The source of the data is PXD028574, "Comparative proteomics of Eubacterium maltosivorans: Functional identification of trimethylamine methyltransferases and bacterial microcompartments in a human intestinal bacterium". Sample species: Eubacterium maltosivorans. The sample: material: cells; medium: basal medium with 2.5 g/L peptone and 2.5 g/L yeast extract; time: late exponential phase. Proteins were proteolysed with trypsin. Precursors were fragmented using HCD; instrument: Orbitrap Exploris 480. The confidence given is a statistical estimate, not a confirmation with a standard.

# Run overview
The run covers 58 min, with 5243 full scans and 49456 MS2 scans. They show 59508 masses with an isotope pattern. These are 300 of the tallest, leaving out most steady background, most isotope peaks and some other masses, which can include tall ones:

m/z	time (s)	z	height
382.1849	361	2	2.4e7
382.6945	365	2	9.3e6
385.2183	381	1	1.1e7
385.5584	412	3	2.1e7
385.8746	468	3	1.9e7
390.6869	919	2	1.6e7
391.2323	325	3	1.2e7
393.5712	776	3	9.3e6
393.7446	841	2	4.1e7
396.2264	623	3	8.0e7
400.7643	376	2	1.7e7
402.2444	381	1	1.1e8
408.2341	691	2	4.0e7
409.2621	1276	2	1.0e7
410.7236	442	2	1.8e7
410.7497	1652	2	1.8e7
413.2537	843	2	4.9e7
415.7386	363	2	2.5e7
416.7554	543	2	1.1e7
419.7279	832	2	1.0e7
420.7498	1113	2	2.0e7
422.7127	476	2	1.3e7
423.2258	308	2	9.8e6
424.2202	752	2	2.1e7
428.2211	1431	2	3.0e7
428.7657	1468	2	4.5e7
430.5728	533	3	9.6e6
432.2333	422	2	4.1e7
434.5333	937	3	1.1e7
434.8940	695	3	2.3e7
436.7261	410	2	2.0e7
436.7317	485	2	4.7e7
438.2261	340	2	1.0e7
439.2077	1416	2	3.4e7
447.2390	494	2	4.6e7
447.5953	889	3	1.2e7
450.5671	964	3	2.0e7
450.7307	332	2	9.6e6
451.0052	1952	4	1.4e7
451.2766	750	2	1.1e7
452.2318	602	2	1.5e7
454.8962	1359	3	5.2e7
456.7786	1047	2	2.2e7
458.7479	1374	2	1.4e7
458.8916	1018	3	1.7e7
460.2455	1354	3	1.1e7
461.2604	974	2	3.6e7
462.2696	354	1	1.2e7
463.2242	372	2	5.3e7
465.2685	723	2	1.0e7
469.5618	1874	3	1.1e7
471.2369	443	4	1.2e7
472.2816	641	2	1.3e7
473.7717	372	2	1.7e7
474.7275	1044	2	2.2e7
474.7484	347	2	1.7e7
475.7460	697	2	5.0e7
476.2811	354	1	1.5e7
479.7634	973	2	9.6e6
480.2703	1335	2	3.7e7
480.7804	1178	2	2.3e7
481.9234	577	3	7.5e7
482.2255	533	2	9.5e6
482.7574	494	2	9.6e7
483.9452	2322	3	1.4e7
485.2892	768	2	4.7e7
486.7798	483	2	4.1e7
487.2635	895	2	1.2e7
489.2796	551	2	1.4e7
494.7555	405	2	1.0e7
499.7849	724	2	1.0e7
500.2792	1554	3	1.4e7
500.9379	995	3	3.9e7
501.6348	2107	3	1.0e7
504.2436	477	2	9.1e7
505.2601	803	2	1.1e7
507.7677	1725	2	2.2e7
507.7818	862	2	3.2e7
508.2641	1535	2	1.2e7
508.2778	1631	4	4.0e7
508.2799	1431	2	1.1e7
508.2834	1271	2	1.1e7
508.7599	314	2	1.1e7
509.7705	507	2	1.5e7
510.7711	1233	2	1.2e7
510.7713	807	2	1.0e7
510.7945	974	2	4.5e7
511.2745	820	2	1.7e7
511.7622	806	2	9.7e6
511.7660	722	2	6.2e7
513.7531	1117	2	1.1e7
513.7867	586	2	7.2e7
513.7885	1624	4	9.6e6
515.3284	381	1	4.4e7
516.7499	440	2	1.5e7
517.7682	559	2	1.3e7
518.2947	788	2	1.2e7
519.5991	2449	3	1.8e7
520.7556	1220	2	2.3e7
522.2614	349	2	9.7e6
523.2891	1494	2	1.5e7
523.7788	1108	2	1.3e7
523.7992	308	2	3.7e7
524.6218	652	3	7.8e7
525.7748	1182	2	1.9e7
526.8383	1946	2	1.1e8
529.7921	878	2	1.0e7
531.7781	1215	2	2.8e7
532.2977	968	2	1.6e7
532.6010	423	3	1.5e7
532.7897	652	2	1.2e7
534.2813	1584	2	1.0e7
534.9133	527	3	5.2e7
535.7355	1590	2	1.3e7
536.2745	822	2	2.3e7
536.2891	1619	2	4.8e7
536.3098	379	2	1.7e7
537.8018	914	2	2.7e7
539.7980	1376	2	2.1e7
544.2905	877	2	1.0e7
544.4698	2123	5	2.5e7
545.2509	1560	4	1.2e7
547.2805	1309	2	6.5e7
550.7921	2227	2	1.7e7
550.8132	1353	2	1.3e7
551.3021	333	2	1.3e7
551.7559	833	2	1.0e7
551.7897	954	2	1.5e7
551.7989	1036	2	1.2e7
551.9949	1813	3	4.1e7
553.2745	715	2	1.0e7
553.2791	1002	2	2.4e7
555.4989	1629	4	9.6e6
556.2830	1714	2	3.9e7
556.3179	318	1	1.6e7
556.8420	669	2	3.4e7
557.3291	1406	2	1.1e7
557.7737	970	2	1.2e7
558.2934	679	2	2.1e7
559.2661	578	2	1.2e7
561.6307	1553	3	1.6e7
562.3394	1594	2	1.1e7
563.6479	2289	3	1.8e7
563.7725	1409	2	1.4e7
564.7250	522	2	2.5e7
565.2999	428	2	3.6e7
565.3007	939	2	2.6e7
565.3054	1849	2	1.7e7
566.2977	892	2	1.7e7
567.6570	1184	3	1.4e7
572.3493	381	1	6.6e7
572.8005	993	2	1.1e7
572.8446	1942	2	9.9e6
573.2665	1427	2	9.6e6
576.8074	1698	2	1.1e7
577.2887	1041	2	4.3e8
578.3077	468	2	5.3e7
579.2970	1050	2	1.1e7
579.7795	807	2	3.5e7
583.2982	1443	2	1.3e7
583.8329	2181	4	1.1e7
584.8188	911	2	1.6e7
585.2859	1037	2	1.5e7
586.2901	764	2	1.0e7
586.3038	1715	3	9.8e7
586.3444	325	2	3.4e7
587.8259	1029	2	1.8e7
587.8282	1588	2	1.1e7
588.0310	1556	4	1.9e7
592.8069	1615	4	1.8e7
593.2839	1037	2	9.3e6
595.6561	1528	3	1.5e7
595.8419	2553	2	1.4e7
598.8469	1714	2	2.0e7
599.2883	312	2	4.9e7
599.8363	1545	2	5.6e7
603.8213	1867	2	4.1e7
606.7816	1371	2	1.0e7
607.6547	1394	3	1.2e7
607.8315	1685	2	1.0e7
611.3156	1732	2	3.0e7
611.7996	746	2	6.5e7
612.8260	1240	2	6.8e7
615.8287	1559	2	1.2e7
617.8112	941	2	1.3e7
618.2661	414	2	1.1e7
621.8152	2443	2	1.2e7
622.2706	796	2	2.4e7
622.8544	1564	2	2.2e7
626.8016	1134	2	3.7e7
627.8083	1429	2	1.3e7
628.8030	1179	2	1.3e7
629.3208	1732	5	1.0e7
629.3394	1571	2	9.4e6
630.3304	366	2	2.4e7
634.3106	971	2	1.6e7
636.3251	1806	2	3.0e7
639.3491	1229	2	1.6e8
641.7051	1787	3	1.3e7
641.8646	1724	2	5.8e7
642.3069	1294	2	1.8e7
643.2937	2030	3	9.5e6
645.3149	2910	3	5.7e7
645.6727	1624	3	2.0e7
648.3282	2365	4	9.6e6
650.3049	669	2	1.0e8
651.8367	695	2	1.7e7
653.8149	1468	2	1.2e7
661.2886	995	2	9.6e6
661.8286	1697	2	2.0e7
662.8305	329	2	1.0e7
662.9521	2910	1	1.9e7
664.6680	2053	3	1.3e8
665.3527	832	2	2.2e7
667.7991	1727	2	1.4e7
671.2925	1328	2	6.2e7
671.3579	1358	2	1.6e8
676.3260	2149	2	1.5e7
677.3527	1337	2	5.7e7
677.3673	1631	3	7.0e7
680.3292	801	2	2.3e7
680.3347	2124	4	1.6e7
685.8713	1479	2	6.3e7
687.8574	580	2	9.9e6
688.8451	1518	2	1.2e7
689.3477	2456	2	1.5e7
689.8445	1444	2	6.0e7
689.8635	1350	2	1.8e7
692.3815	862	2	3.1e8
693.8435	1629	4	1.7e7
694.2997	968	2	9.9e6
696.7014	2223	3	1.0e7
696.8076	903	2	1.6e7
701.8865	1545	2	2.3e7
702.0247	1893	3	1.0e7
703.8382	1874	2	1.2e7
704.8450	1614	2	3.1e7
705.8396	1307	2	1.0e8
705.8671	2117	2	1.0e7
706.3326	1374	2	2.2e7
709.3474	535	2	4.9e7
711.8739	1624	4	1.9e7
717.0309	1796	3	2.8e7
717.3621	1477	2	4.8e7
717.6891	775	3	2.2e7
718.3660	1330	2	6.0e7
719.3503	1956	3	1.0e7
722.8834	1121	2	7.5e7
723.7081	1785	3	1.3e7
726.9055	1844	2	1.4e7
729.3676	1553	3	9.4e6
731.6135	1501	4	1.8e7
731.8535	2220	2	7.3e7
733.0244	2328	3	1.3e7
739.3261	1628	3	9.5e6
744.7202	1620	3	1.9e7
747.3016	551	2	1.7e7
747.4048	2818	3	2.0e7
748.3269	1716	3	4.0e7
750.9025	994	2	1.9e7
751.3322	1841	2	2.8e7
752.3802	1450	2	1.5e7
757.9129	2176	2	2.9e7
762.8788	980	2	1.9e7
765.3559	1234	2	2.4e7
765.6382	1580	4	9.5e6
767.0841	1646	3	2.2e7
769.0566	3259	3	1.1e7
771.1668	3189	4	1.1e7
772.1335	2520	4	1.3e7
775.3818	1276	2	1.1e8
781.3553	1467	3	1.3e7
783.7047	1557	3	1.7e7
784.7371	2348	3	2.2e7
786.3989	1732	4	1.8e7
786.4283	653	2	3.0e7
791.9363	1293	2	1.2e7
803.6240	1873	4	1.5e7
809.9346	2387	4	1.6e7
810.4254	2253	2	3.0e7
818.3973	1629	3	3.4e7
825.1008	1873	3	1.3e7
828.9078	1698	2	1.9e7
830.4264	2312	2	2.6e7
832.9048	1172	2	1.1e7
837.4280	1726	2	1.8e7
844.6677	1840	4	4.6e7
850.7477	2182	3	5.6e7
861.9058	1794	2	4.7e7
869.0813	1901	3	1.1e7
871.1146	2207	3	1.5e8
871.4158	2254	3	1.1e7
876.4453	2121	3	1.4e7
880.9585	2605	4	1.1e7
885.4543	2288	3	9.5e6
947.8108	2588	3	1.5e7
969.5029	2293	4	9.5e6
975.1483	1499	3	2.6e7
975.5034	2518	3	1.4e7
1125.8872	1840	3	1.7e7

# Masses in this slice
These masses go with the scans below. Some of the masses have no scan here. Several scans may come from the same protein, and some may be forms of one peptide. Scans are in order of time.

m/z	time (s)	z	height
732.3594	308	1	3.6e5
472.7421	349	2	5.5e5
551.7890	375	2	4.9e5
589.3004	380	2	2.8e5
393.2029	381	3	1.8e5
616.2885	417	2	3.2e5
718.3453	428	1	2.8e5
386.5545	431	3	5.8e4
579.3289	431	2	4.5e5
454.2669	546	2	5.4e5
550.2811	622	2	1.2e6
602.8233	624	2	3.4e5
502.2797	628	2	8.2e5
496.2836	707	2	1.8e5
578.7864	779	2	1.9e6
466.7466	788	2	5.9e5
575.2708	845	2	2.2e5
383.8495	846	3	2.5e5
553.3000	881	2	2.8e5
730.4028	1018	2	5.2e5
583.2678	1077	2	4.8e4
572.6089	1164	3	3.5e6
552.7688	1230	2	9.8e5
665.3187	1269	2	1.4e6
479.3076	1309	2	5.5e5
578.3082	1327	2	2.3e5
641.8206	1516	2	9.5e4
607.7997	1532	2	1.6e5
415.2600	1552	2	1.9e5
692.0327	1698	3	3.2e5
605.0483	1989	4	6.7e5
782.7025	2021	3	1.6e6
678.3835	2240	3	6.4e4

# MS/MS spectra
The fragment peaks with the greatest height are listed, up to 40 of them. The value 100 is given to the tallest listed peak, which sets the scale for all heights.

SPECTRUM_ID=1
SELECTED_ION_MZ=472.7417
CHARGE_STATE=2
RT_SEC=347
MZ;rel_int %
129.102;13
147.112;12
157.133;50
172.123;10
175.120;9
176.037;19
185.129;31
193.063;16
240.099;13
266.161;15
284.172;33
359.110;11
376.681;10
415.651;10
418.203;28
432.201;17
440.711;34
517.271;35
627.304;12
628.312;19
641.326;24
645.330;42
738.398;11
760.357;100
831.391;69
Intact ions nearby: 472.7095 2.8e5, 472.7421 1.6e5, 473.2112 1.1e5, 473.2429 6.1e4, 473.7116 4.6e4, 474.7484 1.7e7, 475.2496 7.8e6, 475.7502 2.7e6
Assigned peaks:
ion	m/z
y1 +R	175.120
y3 +QD	418.203
y4 +V	517.271
y5 +Q	645.330
y6 +D	760.357
y7 +A	831.391
b2 +LA	185.129
y5-NH3	628.312
a2	157.133
Candidate: LADQVQDR
Assignment confidence: 99%

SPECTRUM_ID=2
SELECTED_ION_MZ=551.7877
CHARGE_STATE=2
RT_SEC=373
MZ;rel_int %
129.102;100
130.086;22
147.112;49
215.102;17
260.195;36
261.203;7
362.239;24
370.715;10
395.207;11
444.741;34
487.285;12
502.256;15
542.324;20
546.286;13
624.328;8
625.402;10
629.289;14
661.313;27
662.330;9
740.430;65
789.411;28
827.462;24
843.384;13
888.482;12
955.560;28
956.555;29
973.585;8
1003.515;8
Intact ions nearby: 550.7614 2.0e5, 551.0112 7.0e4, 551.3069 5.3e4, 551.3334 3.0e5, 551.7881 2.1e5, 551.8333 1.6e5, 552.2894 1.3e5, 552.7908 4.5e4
Assigned peaks:
ion	m/z
y1 +K	147.112
y2 +L	260.195
y5 +NGD	546.286
y6 +D	661.313
y7 +K	789.411
y7++	395.207
y8 +V	888.482
y8++	444.741
y9 +D	1003.515
y9++	502.256
b2 +VD	215.102
b8	843.384
y1-H2O	129.102
y1-NH3	130.086
Candidate: VDVKDNGDLK
Assignment confidence: 99%

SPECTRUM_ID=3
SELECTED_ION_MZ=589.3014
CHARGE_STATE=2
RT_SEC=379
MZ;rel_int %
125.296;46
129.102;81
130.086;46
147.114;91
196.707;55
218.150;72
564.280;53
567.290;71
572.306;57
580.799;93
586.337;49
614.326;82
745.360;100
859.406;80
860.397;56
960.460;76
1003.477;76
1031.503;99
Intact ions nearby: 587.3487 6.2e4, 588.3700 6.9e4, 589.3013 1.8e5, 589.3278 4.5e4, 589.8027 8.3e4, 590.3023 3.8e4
Assigned peaks:
ion	m/z
y1 +K	147.114
y2 +A	218.150
y5 +MNT	564.280
b5	614.326
b6 +M	745.360
b7 +N	859.406
b8 +T	960.460
b9 +A	1031.503
y1-H2O	129.102
y1-NH3	130.086
precursor-NH3++	580.799
Candidate: TRENIMNTAK
Assignment confidence: 99%

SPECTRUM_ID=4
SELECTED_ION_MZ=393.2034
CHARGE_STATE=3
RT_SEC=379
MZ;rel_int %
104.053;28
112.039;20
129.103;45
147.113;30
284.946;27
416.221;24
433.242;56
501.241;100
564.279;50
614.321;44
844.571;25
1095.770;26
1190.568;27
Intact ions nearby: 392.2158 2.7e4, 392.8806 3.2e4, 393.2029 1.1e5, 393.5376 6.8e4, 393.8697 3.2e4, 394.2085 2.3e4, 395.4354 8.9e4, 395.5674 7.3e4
The same neutral mass as scan 3, at another charge and at about the same time. Recurring here: scan 3's b5, y1 and y5.
Assigned peaks:
ion	m/z
y1 +K	147.113
y4 +NTA	433.242
y5 +M	564.279
b4	501.241
b5 +I	614.321
y1-H2O	129.103
Imm-M	104.053
Candidate: TRENIMNTAK
Assignment confidence: 90%

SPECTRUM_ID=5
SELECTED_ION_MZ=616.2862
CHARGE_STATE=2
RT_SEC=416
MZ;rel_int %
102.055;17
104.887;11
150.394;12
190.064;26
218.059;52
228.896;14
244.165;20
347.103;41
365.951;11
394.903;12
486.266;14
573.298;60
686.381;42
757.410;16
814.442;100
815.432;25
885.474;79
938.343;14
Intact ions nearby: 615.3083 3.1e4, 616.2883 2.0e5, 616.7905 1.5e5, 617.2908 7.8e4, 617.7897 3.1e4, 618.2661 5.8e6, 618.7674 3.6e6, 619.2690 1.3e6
Assigned peaks:
ion	m/z
y2 +PK	244.165
y4 +QN	486.266
y5 +S	573.298
y6 +I	686.381
y7 +A	757.410
y8 +G	814.442
y9 +A	885.474
b2 +NC	218.059
b3 +E	347.103
a2	190.064
Imm-E	102.055
Candidate: NCEAGAISQNPK
Assignment confidence: 90%

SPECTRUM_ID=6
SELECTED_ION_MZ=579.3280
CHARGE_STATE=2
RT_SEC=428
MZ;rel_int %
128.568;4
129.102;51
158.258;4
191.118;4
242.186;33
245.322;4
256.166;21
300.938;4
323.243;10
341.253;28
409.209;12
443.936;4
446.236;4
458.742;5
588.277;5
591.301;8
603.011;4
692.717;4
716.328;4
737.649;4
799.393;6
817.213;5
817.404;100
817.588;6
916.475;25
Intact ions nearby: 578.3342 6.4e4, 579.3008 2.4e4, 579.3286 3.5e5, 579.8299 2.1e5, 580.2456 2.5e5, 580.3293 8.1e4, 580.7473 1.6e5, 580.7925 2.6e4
Assigned peaks:
ion	m/z
y6	591.301
y8 +PE	817.404
y8++	409.209
y9 +V	916.475
y9++	458.742
b2 +LK	242.186
b3 +V	341.253
y1-H2O	129.102
y8-H2O	799.393
b3-H2O	323.243
Candidate: LKVPEGTQTGK
Assignment confidence: 90%

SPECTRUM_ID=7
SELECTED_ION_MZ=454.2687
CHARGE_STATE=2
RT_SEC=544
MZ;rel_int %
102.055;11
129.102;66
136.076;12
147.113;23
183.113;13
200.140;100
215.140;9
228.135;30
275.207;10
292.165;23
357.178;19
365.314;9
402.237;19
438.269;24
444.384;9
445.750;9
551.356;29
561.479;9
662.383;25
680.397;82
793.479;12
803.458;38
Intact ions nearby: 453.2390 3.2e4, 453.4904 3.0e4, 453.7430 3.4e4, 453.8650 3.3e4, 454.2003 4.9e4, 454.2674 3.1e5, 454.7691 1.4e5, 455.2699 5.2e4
Assigned peaks:
ion	m/z
y1 +K	147.113
y2 +K	275.207
y3 +Y	438.269
y4 +I	551.356
y5 +E	680.397
y6 +L	793.479
b2 +NL	228.135
b3 +E	357.178
y1-H2O	129.102
y5-H2O	662.383
a2	200.140
precursor-NH3++	445.750
int. YK	292.165
Imm-E	102.055
Imm-Y	136.076
Candidate: NLEIYKK
Assignment confidence: 90%

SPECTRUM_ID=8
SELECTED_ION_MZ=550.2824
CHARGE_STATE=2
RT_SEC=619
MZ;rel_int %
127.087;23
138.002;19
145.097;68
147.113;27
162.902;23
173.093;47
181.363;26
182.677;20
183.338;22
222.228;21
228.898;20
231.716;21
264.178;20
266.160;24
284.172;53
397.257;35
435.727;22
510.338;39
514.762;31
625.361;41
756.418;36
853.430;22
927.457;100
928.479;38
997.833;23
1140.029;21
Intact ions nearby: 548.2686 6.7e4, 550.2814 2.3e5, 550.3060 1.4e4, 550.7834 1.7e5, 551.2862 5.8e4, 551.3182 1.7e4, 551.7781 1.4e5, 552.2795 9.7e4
Assigned peaks:
ion	m/z
y1 +K	147.113
y2 +H	284.172
y3 +I	397.257
y4 +I	510.338
y5 +D	625.361
y6 +M	756.418
y7++ +N	435.727
y8 +G	927.457
y9++ +T	514.762
b2 +AT	173.093
y2-H2O	266.160
y7-NH3	853.430
a2	145.097
Candidate: ATGNMDIIHK
Assignment confidence: 99%

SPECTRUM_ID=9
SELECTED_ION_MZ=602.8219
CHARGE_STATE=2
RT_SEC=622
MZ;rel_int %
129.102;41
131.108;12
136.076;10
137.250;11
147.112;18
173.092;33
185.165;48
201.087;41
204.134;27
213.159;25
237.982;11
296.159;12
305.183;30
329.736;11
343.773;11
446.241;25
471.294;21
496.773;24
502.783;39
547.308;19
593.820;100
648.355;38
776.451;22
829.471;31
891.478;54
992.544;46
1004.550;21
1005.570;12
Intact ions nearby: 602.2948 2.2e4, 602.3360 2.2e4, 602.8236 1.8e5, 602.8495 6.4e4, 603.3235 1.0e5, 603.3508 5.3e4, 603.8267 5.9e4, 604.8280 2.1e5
Assigned peaks:
ion	m/z
y1 +K	147.112
y2 +G	204.134
y3 +T	305.183
y5 +LE	547.308
y6 +T	648.355
y7 +K	776.451
y8 +D	891.478
y8++	446.241
y9++ +L	502.783
b2 +EA	201.087
y1-H2O	129.102
b3-H2O	296.159
a2	173.092
precursor-H2O++	593.820
Candidate: EALDKTLETGK
Assignment confidence: 99%

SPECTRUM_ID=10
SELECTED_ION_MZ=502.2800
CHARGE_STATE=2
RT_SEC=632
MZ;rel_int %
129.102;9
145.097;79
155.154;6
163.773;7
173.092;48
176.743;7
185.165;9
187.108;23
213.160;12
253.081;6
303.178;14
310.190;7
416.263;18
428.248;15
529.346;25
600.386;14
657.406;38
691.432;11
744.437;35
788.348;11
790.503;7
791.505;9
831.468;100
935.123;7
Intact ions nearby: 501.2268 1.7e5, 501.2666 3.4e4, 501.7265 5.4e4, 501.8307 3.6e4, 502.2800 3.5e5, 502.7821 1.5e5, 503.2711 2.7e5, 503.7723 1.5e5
Assigned peaks:
ion	m/z
y3 +GAR	303.178
y4 +I	416.263
y5 +L	529.346
y6 +A	600.386
y7 +G	657.406
y8 +S	744.437
y9 +S	831.468
b2 +TA	173.092
a2	145.097
Candidate: TASSGALIGAR
Assignment confidence: 99%

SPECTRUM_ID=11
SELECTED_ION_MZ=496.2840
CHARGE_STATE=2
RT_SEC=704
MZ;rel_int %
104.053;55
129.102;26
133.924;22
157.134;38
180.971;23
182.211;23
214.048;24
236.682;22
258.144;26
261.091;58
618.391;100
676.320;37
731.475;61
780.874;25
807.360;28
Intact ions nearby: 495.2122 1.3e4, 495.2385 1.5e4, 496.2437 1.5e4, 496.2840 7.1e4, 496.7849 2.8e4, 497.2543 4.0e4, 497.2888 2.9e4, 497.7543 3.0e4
Assigned peaks:
ion	m/z
y5	618.391
y6 +I	731.475
b2 +ME	261.091
Imm-M	104.053
Candidate: MEITITKR
Assignment confidence: 65%
Alternatives: something else (prob. 35%)

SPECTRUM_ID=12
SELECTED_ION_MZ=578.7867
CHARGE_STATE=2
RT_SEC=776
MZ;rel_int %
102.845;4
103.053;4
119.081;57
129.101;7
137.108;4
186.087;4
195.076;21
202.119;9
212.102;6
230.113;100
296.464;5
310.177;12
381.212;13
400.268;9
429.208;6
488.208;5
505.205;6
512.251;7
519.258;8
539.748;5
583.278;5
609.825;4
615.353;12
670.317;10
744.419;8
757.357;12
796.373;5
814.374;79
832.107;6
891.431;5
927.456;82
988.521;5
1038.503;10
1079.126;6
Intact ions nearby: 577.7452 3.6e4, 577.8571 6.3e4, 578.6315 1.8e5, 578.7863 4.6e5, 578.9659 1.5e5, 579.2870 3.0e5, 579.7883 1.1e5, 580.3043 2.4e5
Assigned peaks:
ion	m/z
y2 +YK	310.177
y3 +A	381.212
y4 +M	512.251
y6 +SA	670.317
y7 +S	757.357
y8 +G	814.374
y9 +I	927.456
b2 +TQ	230.113
y1-H2O	129.101
y8-H2O	796.373
y10-H2O++	519.258
b2-H2O	212.102
a2	202.119
Candidate: TQIGSSAMAYK
Assignment confidence: 99%

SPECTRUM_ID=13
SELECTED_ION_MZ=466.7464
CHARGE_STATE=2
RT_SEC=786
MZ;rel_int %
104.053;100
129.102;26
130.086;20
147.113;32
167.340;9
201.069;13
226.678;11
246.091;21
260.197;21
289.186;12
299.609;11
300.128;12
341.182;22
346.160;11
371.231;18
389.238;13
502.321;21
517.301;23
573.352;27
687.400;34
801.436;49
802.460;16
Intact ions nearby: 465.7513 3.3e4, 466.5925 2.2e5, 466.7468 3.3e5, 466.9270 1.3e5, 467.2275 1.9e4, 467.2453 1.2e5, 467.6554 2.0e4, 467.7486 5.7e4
Assigned peaks:
ion	m/z
y1 +K	147.113
y2 +L	260.197
y3 +E	389.238
y4 +I	502.321
y5 +A	573.352
y6 +N	687.400
y7 +N	801.436
b2 +MN	246.091
y1-H2O	129.102
y1-NH3	130.086
y3-H2O	371.231
int. NNA	300.128
Imm-M	104.053
Candidate: MNNAIELK
Assignment confidence: 99%

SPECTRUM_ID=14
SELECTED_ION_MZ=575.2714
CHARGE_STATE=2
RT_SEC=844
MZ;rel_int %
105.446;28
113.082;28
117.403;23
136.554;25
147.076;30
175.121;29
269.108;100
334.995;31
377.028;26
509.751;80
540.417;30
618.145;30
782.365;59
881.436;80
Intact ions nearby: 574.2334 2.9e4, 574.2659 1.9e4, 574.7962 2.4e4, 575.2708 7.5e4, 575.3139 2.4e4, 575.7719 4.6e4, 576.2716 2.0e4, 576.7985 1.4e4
Assigned peaks:
ion	m/z
y1 +R	175.121
y6	782.365
y7 +V	881.436
y8++ +H	509.751
b2 +MH	269.108
Candidate: MHVEDIYSR
Assignment confidence: 99%

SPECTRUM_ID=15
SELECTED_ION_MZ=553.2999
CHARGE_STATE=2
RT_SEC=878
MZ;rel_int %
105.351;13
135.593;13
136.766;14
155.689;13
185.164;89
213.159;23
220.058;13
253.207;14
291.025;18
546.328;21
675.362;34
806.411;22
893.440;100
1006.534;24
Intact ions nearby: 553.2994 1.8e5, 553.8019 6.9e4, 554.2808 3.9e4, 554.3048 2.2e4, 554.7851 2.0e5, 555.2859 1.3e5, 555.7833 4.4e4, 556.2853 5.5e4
Assigned peaks:
ion	m/z
y6	546.328
y7 +E	675.362
y8 +M	806.411
y9 +S	893.440
y10 +L	1006.534
b2 +VL	213.159
a2	185.164
Candidate: VLSMEAGATVK
Assignment confidence: 99%

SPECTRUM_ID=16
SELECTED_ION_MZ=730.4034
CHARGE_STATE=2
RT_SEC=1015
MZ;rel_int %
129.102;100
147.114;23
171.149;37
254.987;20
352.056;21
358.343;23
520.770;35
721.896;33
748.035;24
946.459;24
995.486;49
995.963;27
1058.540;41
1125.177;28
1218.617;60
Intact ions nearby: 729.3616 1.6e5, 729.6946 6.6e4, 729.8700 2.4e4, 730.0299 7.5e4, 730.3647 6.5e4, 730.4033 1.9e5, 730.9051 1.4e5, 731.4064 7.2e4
Assigned peaks:
ion	m/z
y1 +K	147.114
y12	1218.617
b10	1058.540
y1-H2O	129.102
b10-H2O++	520.770
precursor-NH3++	721.896
Candidate: KIGEESAETIIAAK
Assignment confidence: 60%
Alternatives: something else (prob. 40%)

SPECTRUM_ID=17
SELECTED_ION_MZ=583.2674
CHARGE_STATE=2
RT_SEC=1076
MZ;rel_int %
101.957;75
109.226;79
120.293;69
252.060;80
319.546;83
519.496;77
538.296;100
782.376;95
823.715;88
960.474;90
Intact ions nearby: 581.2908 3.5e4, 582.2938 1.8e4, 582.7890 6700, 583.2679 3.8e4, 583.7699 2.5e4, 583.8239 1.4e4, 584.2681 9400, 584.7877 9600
Assigned peaks:
ion	m/z
y4	538.296
y6 +ED	782.376
Candidate: M[+15.9949]HVEDIYSR
Assignment confidence: 90%

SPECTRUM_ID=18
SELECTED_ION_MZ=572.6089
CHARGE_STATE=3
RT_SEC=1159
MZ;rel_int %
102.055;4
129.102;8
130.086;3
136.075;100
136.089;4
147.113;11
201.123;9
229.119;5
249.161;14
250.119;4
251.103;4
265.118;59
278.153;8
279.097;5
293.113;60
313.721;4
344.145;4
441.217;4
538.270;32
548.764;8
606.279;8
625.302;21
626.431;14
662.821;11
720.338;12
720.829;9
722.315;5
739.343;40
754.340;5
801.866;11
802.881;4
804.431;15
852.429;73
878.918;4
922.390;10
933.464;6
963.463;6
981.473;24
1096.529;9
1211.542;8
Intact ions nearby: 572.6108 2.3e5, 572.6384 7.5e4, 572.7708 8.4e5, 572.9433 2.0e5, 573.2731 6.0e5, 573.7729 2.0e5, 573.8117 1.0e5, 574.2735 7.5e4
Assigned peaks:
ion	m/z
y1 +K	147.113
y7	804.431
y8 +E	933.464
y9 +Y	1096.529
y9++	548.764
y10 +D	1211.542
y10++	606.279
y11++ +I	662.821
y12++ +D	720.338
y13++ +Y	801.866
b12++	720.829
y1-H2O	129.102
y1-NH3	130.086
a2	249.161
int. DID	344.145
Imm-E	102.055
Imm-Y	136.075
Candidate: IYDIDYETAAREEK
Assignment confidence: 99%
Probable co-eluting peptide: YEINSPYMK (2+, m/z 572.77): y2 278.153, b2 293.113, y3 441.217, y4 538.270, y5 625.302, y6 739.343, y7 852.429, y8 981.473

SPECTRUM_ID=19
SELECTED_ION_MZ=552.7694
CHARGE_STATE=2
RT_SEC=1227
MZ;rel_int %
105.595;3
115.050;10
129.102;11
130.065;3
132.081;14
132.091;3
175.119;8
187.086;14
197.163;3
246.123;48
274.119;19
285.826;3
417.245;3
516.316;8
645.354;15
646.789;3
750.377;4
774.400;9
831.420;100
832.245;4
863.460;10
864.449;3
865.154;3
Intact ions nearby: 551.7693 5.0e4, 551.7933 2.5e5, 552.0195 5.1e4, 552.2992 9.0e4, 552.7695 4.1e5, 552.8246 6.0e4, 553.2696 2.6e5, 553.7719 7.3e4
Assigned peaks:
ion	m/z
y1 +R	175.119
y3 +IE	417.245
y4 +V	516.316
y5 +E	645.354
y6 +E	774.400
y7 +G	831.420
b2 +SW	274.119
a2	246.123
Candidate: SWGEEVIER
Assignment confidence: 99%

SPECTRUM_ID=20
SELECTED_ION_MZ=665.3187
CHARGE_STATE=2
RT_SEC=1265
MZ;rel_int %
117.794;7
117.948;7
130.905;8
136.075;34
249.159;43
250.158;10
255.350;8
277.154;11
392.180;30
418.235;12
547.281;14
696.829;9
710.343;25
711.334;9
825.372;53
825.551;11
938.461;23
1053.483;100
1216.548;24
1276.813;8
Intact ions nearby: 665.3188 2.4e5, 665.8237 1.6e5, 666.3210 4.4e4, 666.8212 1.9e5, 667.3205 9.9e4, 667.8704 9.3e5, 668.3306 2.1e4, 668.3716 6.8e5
Against scan 18, the neutral mass is about 386.18 Da lighter. Shifted by that mass: scan 18's y8 to 547.281 (y5 here), y9 to 710.343 (y6 here), y10 to 825.372 (y7 here).
Assigned peaks:
ion	m/z
y4	418.235
y5 +E	547.281
y6 +Y	710.343
y7 +D	825.372
y8 +I	938.461
y9 +D	1053.483
y10 +Y	1216.548
b2 +IY	277.154
b3 +D	392.180
a2	249.159
Imm-Y	136.075
Candidate: IYDIDYETAAR
Assignment confidence: 99%

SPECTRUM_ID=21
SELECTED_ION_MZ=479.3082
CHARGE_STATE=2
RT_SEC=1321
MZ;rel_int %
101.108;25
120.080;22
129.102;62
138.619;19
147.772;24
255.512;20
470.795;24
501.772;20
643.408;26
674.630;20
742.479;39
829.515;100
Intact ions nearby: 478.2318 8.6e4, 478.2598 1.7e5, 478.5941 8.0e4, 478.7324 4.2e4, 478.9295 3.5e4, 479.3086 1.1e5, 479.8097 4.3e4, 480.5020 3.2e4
Assigned peaks:
ion	m/z
y5	643.408
y6 +V	742.479
y7 +S	829.515
a1	101.108
precursor-NH3++	470.795
Candidate: KSVIELLR
Assignment confidence: 90%

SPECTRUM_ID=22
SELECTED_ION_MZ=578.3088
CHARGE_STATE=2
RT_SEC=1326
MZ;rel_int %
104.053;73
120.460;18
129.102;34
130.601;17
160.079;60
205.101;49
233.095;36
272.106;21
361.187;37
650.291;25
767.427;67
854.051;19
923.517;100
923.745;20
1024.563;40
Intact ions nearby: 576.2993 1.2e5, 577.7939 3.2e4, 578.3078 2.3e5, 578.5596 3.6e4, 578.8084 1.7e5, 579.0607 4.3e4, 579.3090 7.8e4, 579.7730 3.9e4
Assigned peaks:
ion	m/z
y7	767.427
y9 +GV	923.517
y10 +T	1024.563
b2 +MT	233.095
y1-H2O	129.102
b3-H2O	272.106
a2	205.101
Imm-M	104.053
Candidate: MTGVSLYSVAK
Assignment confidence: 90%

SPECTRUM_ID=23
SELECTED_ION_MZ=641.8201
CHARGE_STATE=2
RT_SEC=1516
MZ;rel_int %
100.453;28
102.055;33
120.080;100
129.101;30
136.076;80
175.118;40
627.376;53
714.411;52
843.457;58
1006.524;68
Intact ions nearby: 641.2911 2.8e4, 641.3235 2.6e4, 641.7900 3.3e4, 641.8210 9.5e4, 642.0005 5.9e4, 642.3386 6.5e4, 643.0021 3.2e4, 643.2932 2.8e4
Assigned peaks:
ion	m/z
y1 +R	175.118
y5	627.376
y6 +S	714.411
y7 +E	843.457
y8 +Y	1006.524
a1	102.055
Imm-F	120.080
Imm-Y	136.076
Candidate: EFYESPLIER
Assignment confidence: 99%

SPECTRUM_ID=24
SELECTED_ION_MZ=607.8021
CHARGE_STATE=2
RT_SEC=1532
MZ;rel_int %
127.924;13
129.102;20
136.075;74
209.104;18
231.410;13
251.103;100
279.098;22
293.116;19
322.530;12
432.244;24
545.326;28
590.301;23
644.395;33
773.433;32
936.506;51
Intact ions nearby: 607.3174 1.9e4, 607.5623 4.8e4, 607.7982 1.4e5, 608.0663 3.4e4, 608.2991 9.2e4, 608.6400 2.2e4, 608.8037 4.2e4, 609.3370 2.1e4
Assigned peaks:
ion	m/z
y4	432.244
y5 +L	545.326
y6 +V	644.395
y7 +E	773.433
y8 +Y	936.506
b2 +DY	279.098
y1-H2O	129.102
a2	251.103
Imm-Y	136.075
Candidate: DYYEVLGVEK
Assignment confidence: 99%

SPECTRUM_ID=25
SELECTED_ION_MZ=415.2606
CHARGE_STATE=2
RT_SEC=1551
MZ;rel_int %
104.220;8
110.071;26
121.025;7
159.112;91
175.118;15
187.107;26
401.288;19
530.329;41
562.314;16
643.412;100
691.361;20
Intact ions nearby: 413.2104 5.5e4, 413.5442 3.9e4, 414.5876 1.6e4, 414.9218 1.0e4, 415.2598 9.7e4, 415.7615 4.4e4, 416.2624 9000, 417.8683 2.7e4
Assigned peaks:
ion	m/z
y1 +R	175.118
y3 +LL	401.288
y4 +E	530.329
y5 +I	643.412
b2 +SV	187.107
a2	159.112
Candidate: SVIELLR
Assignment confidence: 99%

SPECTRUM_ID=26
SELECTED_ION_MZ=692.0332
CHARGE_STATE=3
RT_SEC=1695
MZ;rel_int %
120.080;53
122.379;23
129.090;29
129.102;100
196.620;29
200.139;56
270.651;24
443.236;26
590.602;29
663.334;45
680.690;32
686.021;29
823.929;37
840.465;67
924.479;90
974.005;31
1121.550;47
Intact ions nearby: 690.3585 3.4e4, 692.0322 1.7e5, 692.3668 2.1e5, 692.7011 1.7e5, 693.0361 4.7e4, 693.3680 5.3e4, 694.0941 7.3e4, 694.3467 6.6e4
Assigned peaks:
ion	m/z
y7	840.465
b5	663.334
b10	1121.550
y1-H2O	129.102
precursor-H2O+++	686.021
Imm-F	120.080
Candidate: KYIEEVGTSNIFFKVDGK
Assignment confidence: 60%
Alternatives: something else (prob. 40%)

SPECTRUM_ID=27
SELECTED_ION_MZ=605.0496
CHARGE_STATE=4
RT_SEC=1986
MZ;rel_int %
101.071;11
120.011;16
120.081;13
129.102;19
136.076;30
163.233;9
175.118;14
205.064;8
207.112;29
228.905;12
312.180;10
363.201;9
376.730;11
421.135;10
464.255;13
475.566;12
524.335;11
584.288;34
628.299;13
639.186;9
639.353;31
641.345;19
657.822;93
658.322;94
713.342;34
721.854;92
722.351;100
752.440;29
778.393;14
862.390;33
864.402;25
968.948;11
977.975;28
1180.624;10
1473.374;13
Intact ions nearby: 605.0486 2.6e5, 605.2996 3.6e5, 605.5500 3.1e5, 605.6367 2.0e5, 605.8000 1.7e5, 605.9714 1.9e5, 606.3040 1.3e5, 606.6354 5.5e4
Assigned peaks:
ion	m/z
y1 +R	175.118
y7	864.402
y9++ +FR	584.288
y10++ +F	657.822
y11++ +Q	721.854
y12++ +I	778.393
b3 +AYK	363.201
b8	862.390
y11-NH3++	713.342
y16-NH3++	968.948
a2	207.112
Imm-Q	101.071
Imm-F	120.081
Imm-Y	136.076
y10++ M+1	658.322
y11++ M+1	722.351
Candidate: AYKTPEGDIQFFRPMENFAR
Assignment confidence: 90%

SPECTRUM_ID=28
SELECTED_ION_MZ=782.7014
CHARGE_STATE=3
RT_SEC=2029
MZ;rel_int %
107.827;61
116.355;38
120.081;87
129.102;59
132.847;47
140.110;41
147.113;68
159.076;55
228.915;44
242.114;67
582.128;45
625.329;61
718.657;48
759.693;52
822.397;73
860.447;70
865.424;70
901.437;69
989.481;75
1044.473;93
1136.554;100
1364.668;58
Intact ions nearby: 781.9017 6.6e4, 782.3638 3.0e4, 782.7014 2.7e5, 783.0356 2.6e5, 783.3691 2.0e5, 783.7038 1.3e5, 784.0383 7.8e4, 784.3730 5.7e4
Assigned peaks:
ion	m/z
y1 +K	147.113
y7	860.447
y8 +E	989.481
y9 +F	1136.554
y10++ +L	625.329
y11 +D	1364.668
b2 +GT	159.076
y1-H2O	129.102
b3-H2O	242.114
Imm-F	120.081
Candidate: GTTGTQASFMDLFENDQEKVK
Assignment confidence: 90%

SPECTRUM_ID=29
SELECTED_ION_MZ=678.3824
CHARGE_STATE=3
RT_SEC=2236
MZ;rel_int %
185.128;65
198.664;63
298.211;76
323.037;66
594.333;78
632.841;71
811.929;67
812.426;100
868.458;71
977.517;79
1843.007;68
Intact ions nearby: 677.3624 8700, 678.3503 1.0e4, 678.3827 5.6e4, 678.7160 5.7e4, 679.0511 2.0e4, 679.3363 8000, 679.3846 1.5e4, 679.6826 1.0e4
Assigned peaks:
ion	m/z
y11++	632.841
y15++	811.929
y16++ +L	868.458
b2 +LA	185.128
b3 +I	298.211
y15++ M+1	812.426
Candidate: LAILSSLAYGGIIKDEDVR
Assignment confidence: 60%
Alternatives: something else (prob. 40%)

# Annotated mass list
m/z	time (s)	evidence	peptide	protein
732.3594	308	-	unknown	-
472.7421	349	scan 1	LADQVQDR	hisI
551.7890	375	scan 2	VDVKDNGDLK	4Fe-4S dicluster domain-containing protein (A0A4P9CC56)
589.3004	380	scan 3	TRENIMNTAK	TetR/AcrR family transcriptional regulator (A0A4P9C8E3)
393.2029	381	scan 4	TRENIMNTAK	TetR/AcrR family transcriptional regulator (A0A4P9C8E3)
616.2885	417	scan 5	NCEAGAISQNPK	4Fe-4S dicluster domain-containing protein (A0A4P9CC56)
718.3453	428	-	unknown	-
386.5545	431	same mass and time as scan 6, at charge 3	LKVPEGTQTGK	dnaJ
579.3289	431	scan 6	LKVPEGTQTGK	dnaJ
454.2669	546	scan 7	NLEIYKK	DAK2 domain-containing protein (A0A4P9C6I4)
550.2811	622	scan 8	ATGNMDIIHK	hisI
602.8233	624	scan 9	EALDKTLETGK	hisI
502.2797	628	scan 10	TASSGALIGAR	DAK2 domain-containing protein (A0A4P9C6I4)
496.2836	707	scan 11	MEITITKR (uncertain)	Branched-chain-amino-acid aminotransferase (A0A4P9C935), if the peptide is right
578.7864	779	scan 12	TQIGSSAMAYK	Adenylosuccinate lyase (A0A4P9C7A2)
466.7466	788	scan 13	MNNAIELK	hisI
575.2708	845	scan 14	MHVEDIYSR	Branched-chain-amino-acid aminotransferase (A0A4P9C935)
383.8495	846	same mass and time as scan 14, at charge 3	MHVEDIYSR	Branched-chain-amino-acid aminotransferase (A0A4P9C935)
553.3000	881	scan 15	VLSMEAGATVK	Adenylosuccinate lyase (A0A4P9C7A2)
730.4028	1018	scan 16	KIGEESAETIIAAK (uncertain)	hisI, if the peptide is right
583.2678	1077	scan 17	M[+15.9949]HVEDIYSR	Branched-chain-amino-acid aminotransferase (A0A4P9C935)
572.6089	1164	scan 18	IYDIDYETAAREEK	Adenylosuccinate lyase (A0A4P9C7A2)
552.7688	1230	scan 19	SWGEEVIER	Branched-chain-amino-acid aminotransferase (A0A4P9C935)
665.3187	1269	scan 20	IYDIDYETAAR	Adenylosuccinate lyase (A0A4P9C7A2)
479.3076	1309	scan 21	KSVIELLR	Branched-chain-amino-acid aminotransferase (A0A4P9C935)
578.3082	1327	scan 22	MTGVSLYSVAK	DAK2 domain-containing protein (A0A4P9C6I4)
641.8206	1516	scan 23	EFYESPLIER	Adenylosuccinate lyase (A0A4P9C7A2)
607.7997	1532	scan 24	DYYEVLGVEK	dnaJ
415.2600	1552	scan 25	SVIELLR	Branched-chain-amino-acid aminotransferase (A0A4P9C935)
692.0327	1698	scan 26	KYIEEVGTSNIFFKVDGK (uncertain)	Branched-chain-amino-acid aminotransferase (A0A4P9C935), if the peptide is right
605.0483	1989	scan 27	AYKTPEGDIQFFRPMENFAR	Branched-chain-amino-acid aminotransferase (A0A4P9C935)
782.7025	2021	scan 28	GTTGTQASFMDLFENDQEKVK	Adenylosuccinate lyase (A0A4P9C7A2)
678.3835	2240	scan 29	LAILSSLAYGGIIKDEDVR (uncertain)	Homoserine dehydrogenase (A0A4P9C982), if the peptide is right

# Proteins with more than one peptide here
- Scans 1, 8, 9 and 13: 4 peptides of Histidine biosynthesis bifunctional protein HisIE (hisI, A0A4P9C985). These scans cover residues 1-8, 36-46 and 112-129 of its 207 residues. Scan 16 may belong here too.
- Scans 2 and 5: 2 peptides of 4Fe-4S dicluster domain-containing protein (CPZ25_018335, A0A4P9CC56). These scans cover residues 41-50 and 63-74 of its 131 residues.
- Scans 6 and 24: 2 peptides of Chaperone protein DnaJ (dnaJ, A0A4P9CCK5). These scans cover residues 6-15 and 311-321 of its 388 residues.
- Scans 7, 10 and 22: 3 peptides of DAK2 domain-containing protein (CPZ25_006650, A0A4P9C6I4). These scans cover residues 21-27 and 60-81 of its 539 residues.
- Scans 12, 15, 18, 20, 23 and 28: 6 peptides of Adenylosuccinate lyase (CPZ25_008165, A0A4P9C7A2). These scans cover residues 3-12, 61-74, 192-212, 277-287 and 397-407 of its 477 residues.
- Scans 14, 17, 19, 21, 25 and 27: 5 peptides of Branched-chain-amino-acid aminotransferase (CPZ25_012335, A0A4P9C935). These scans cover residues 73-92, 176-184 and 260-276 of its 353 residues. Scans 11 and 26 may belong here too.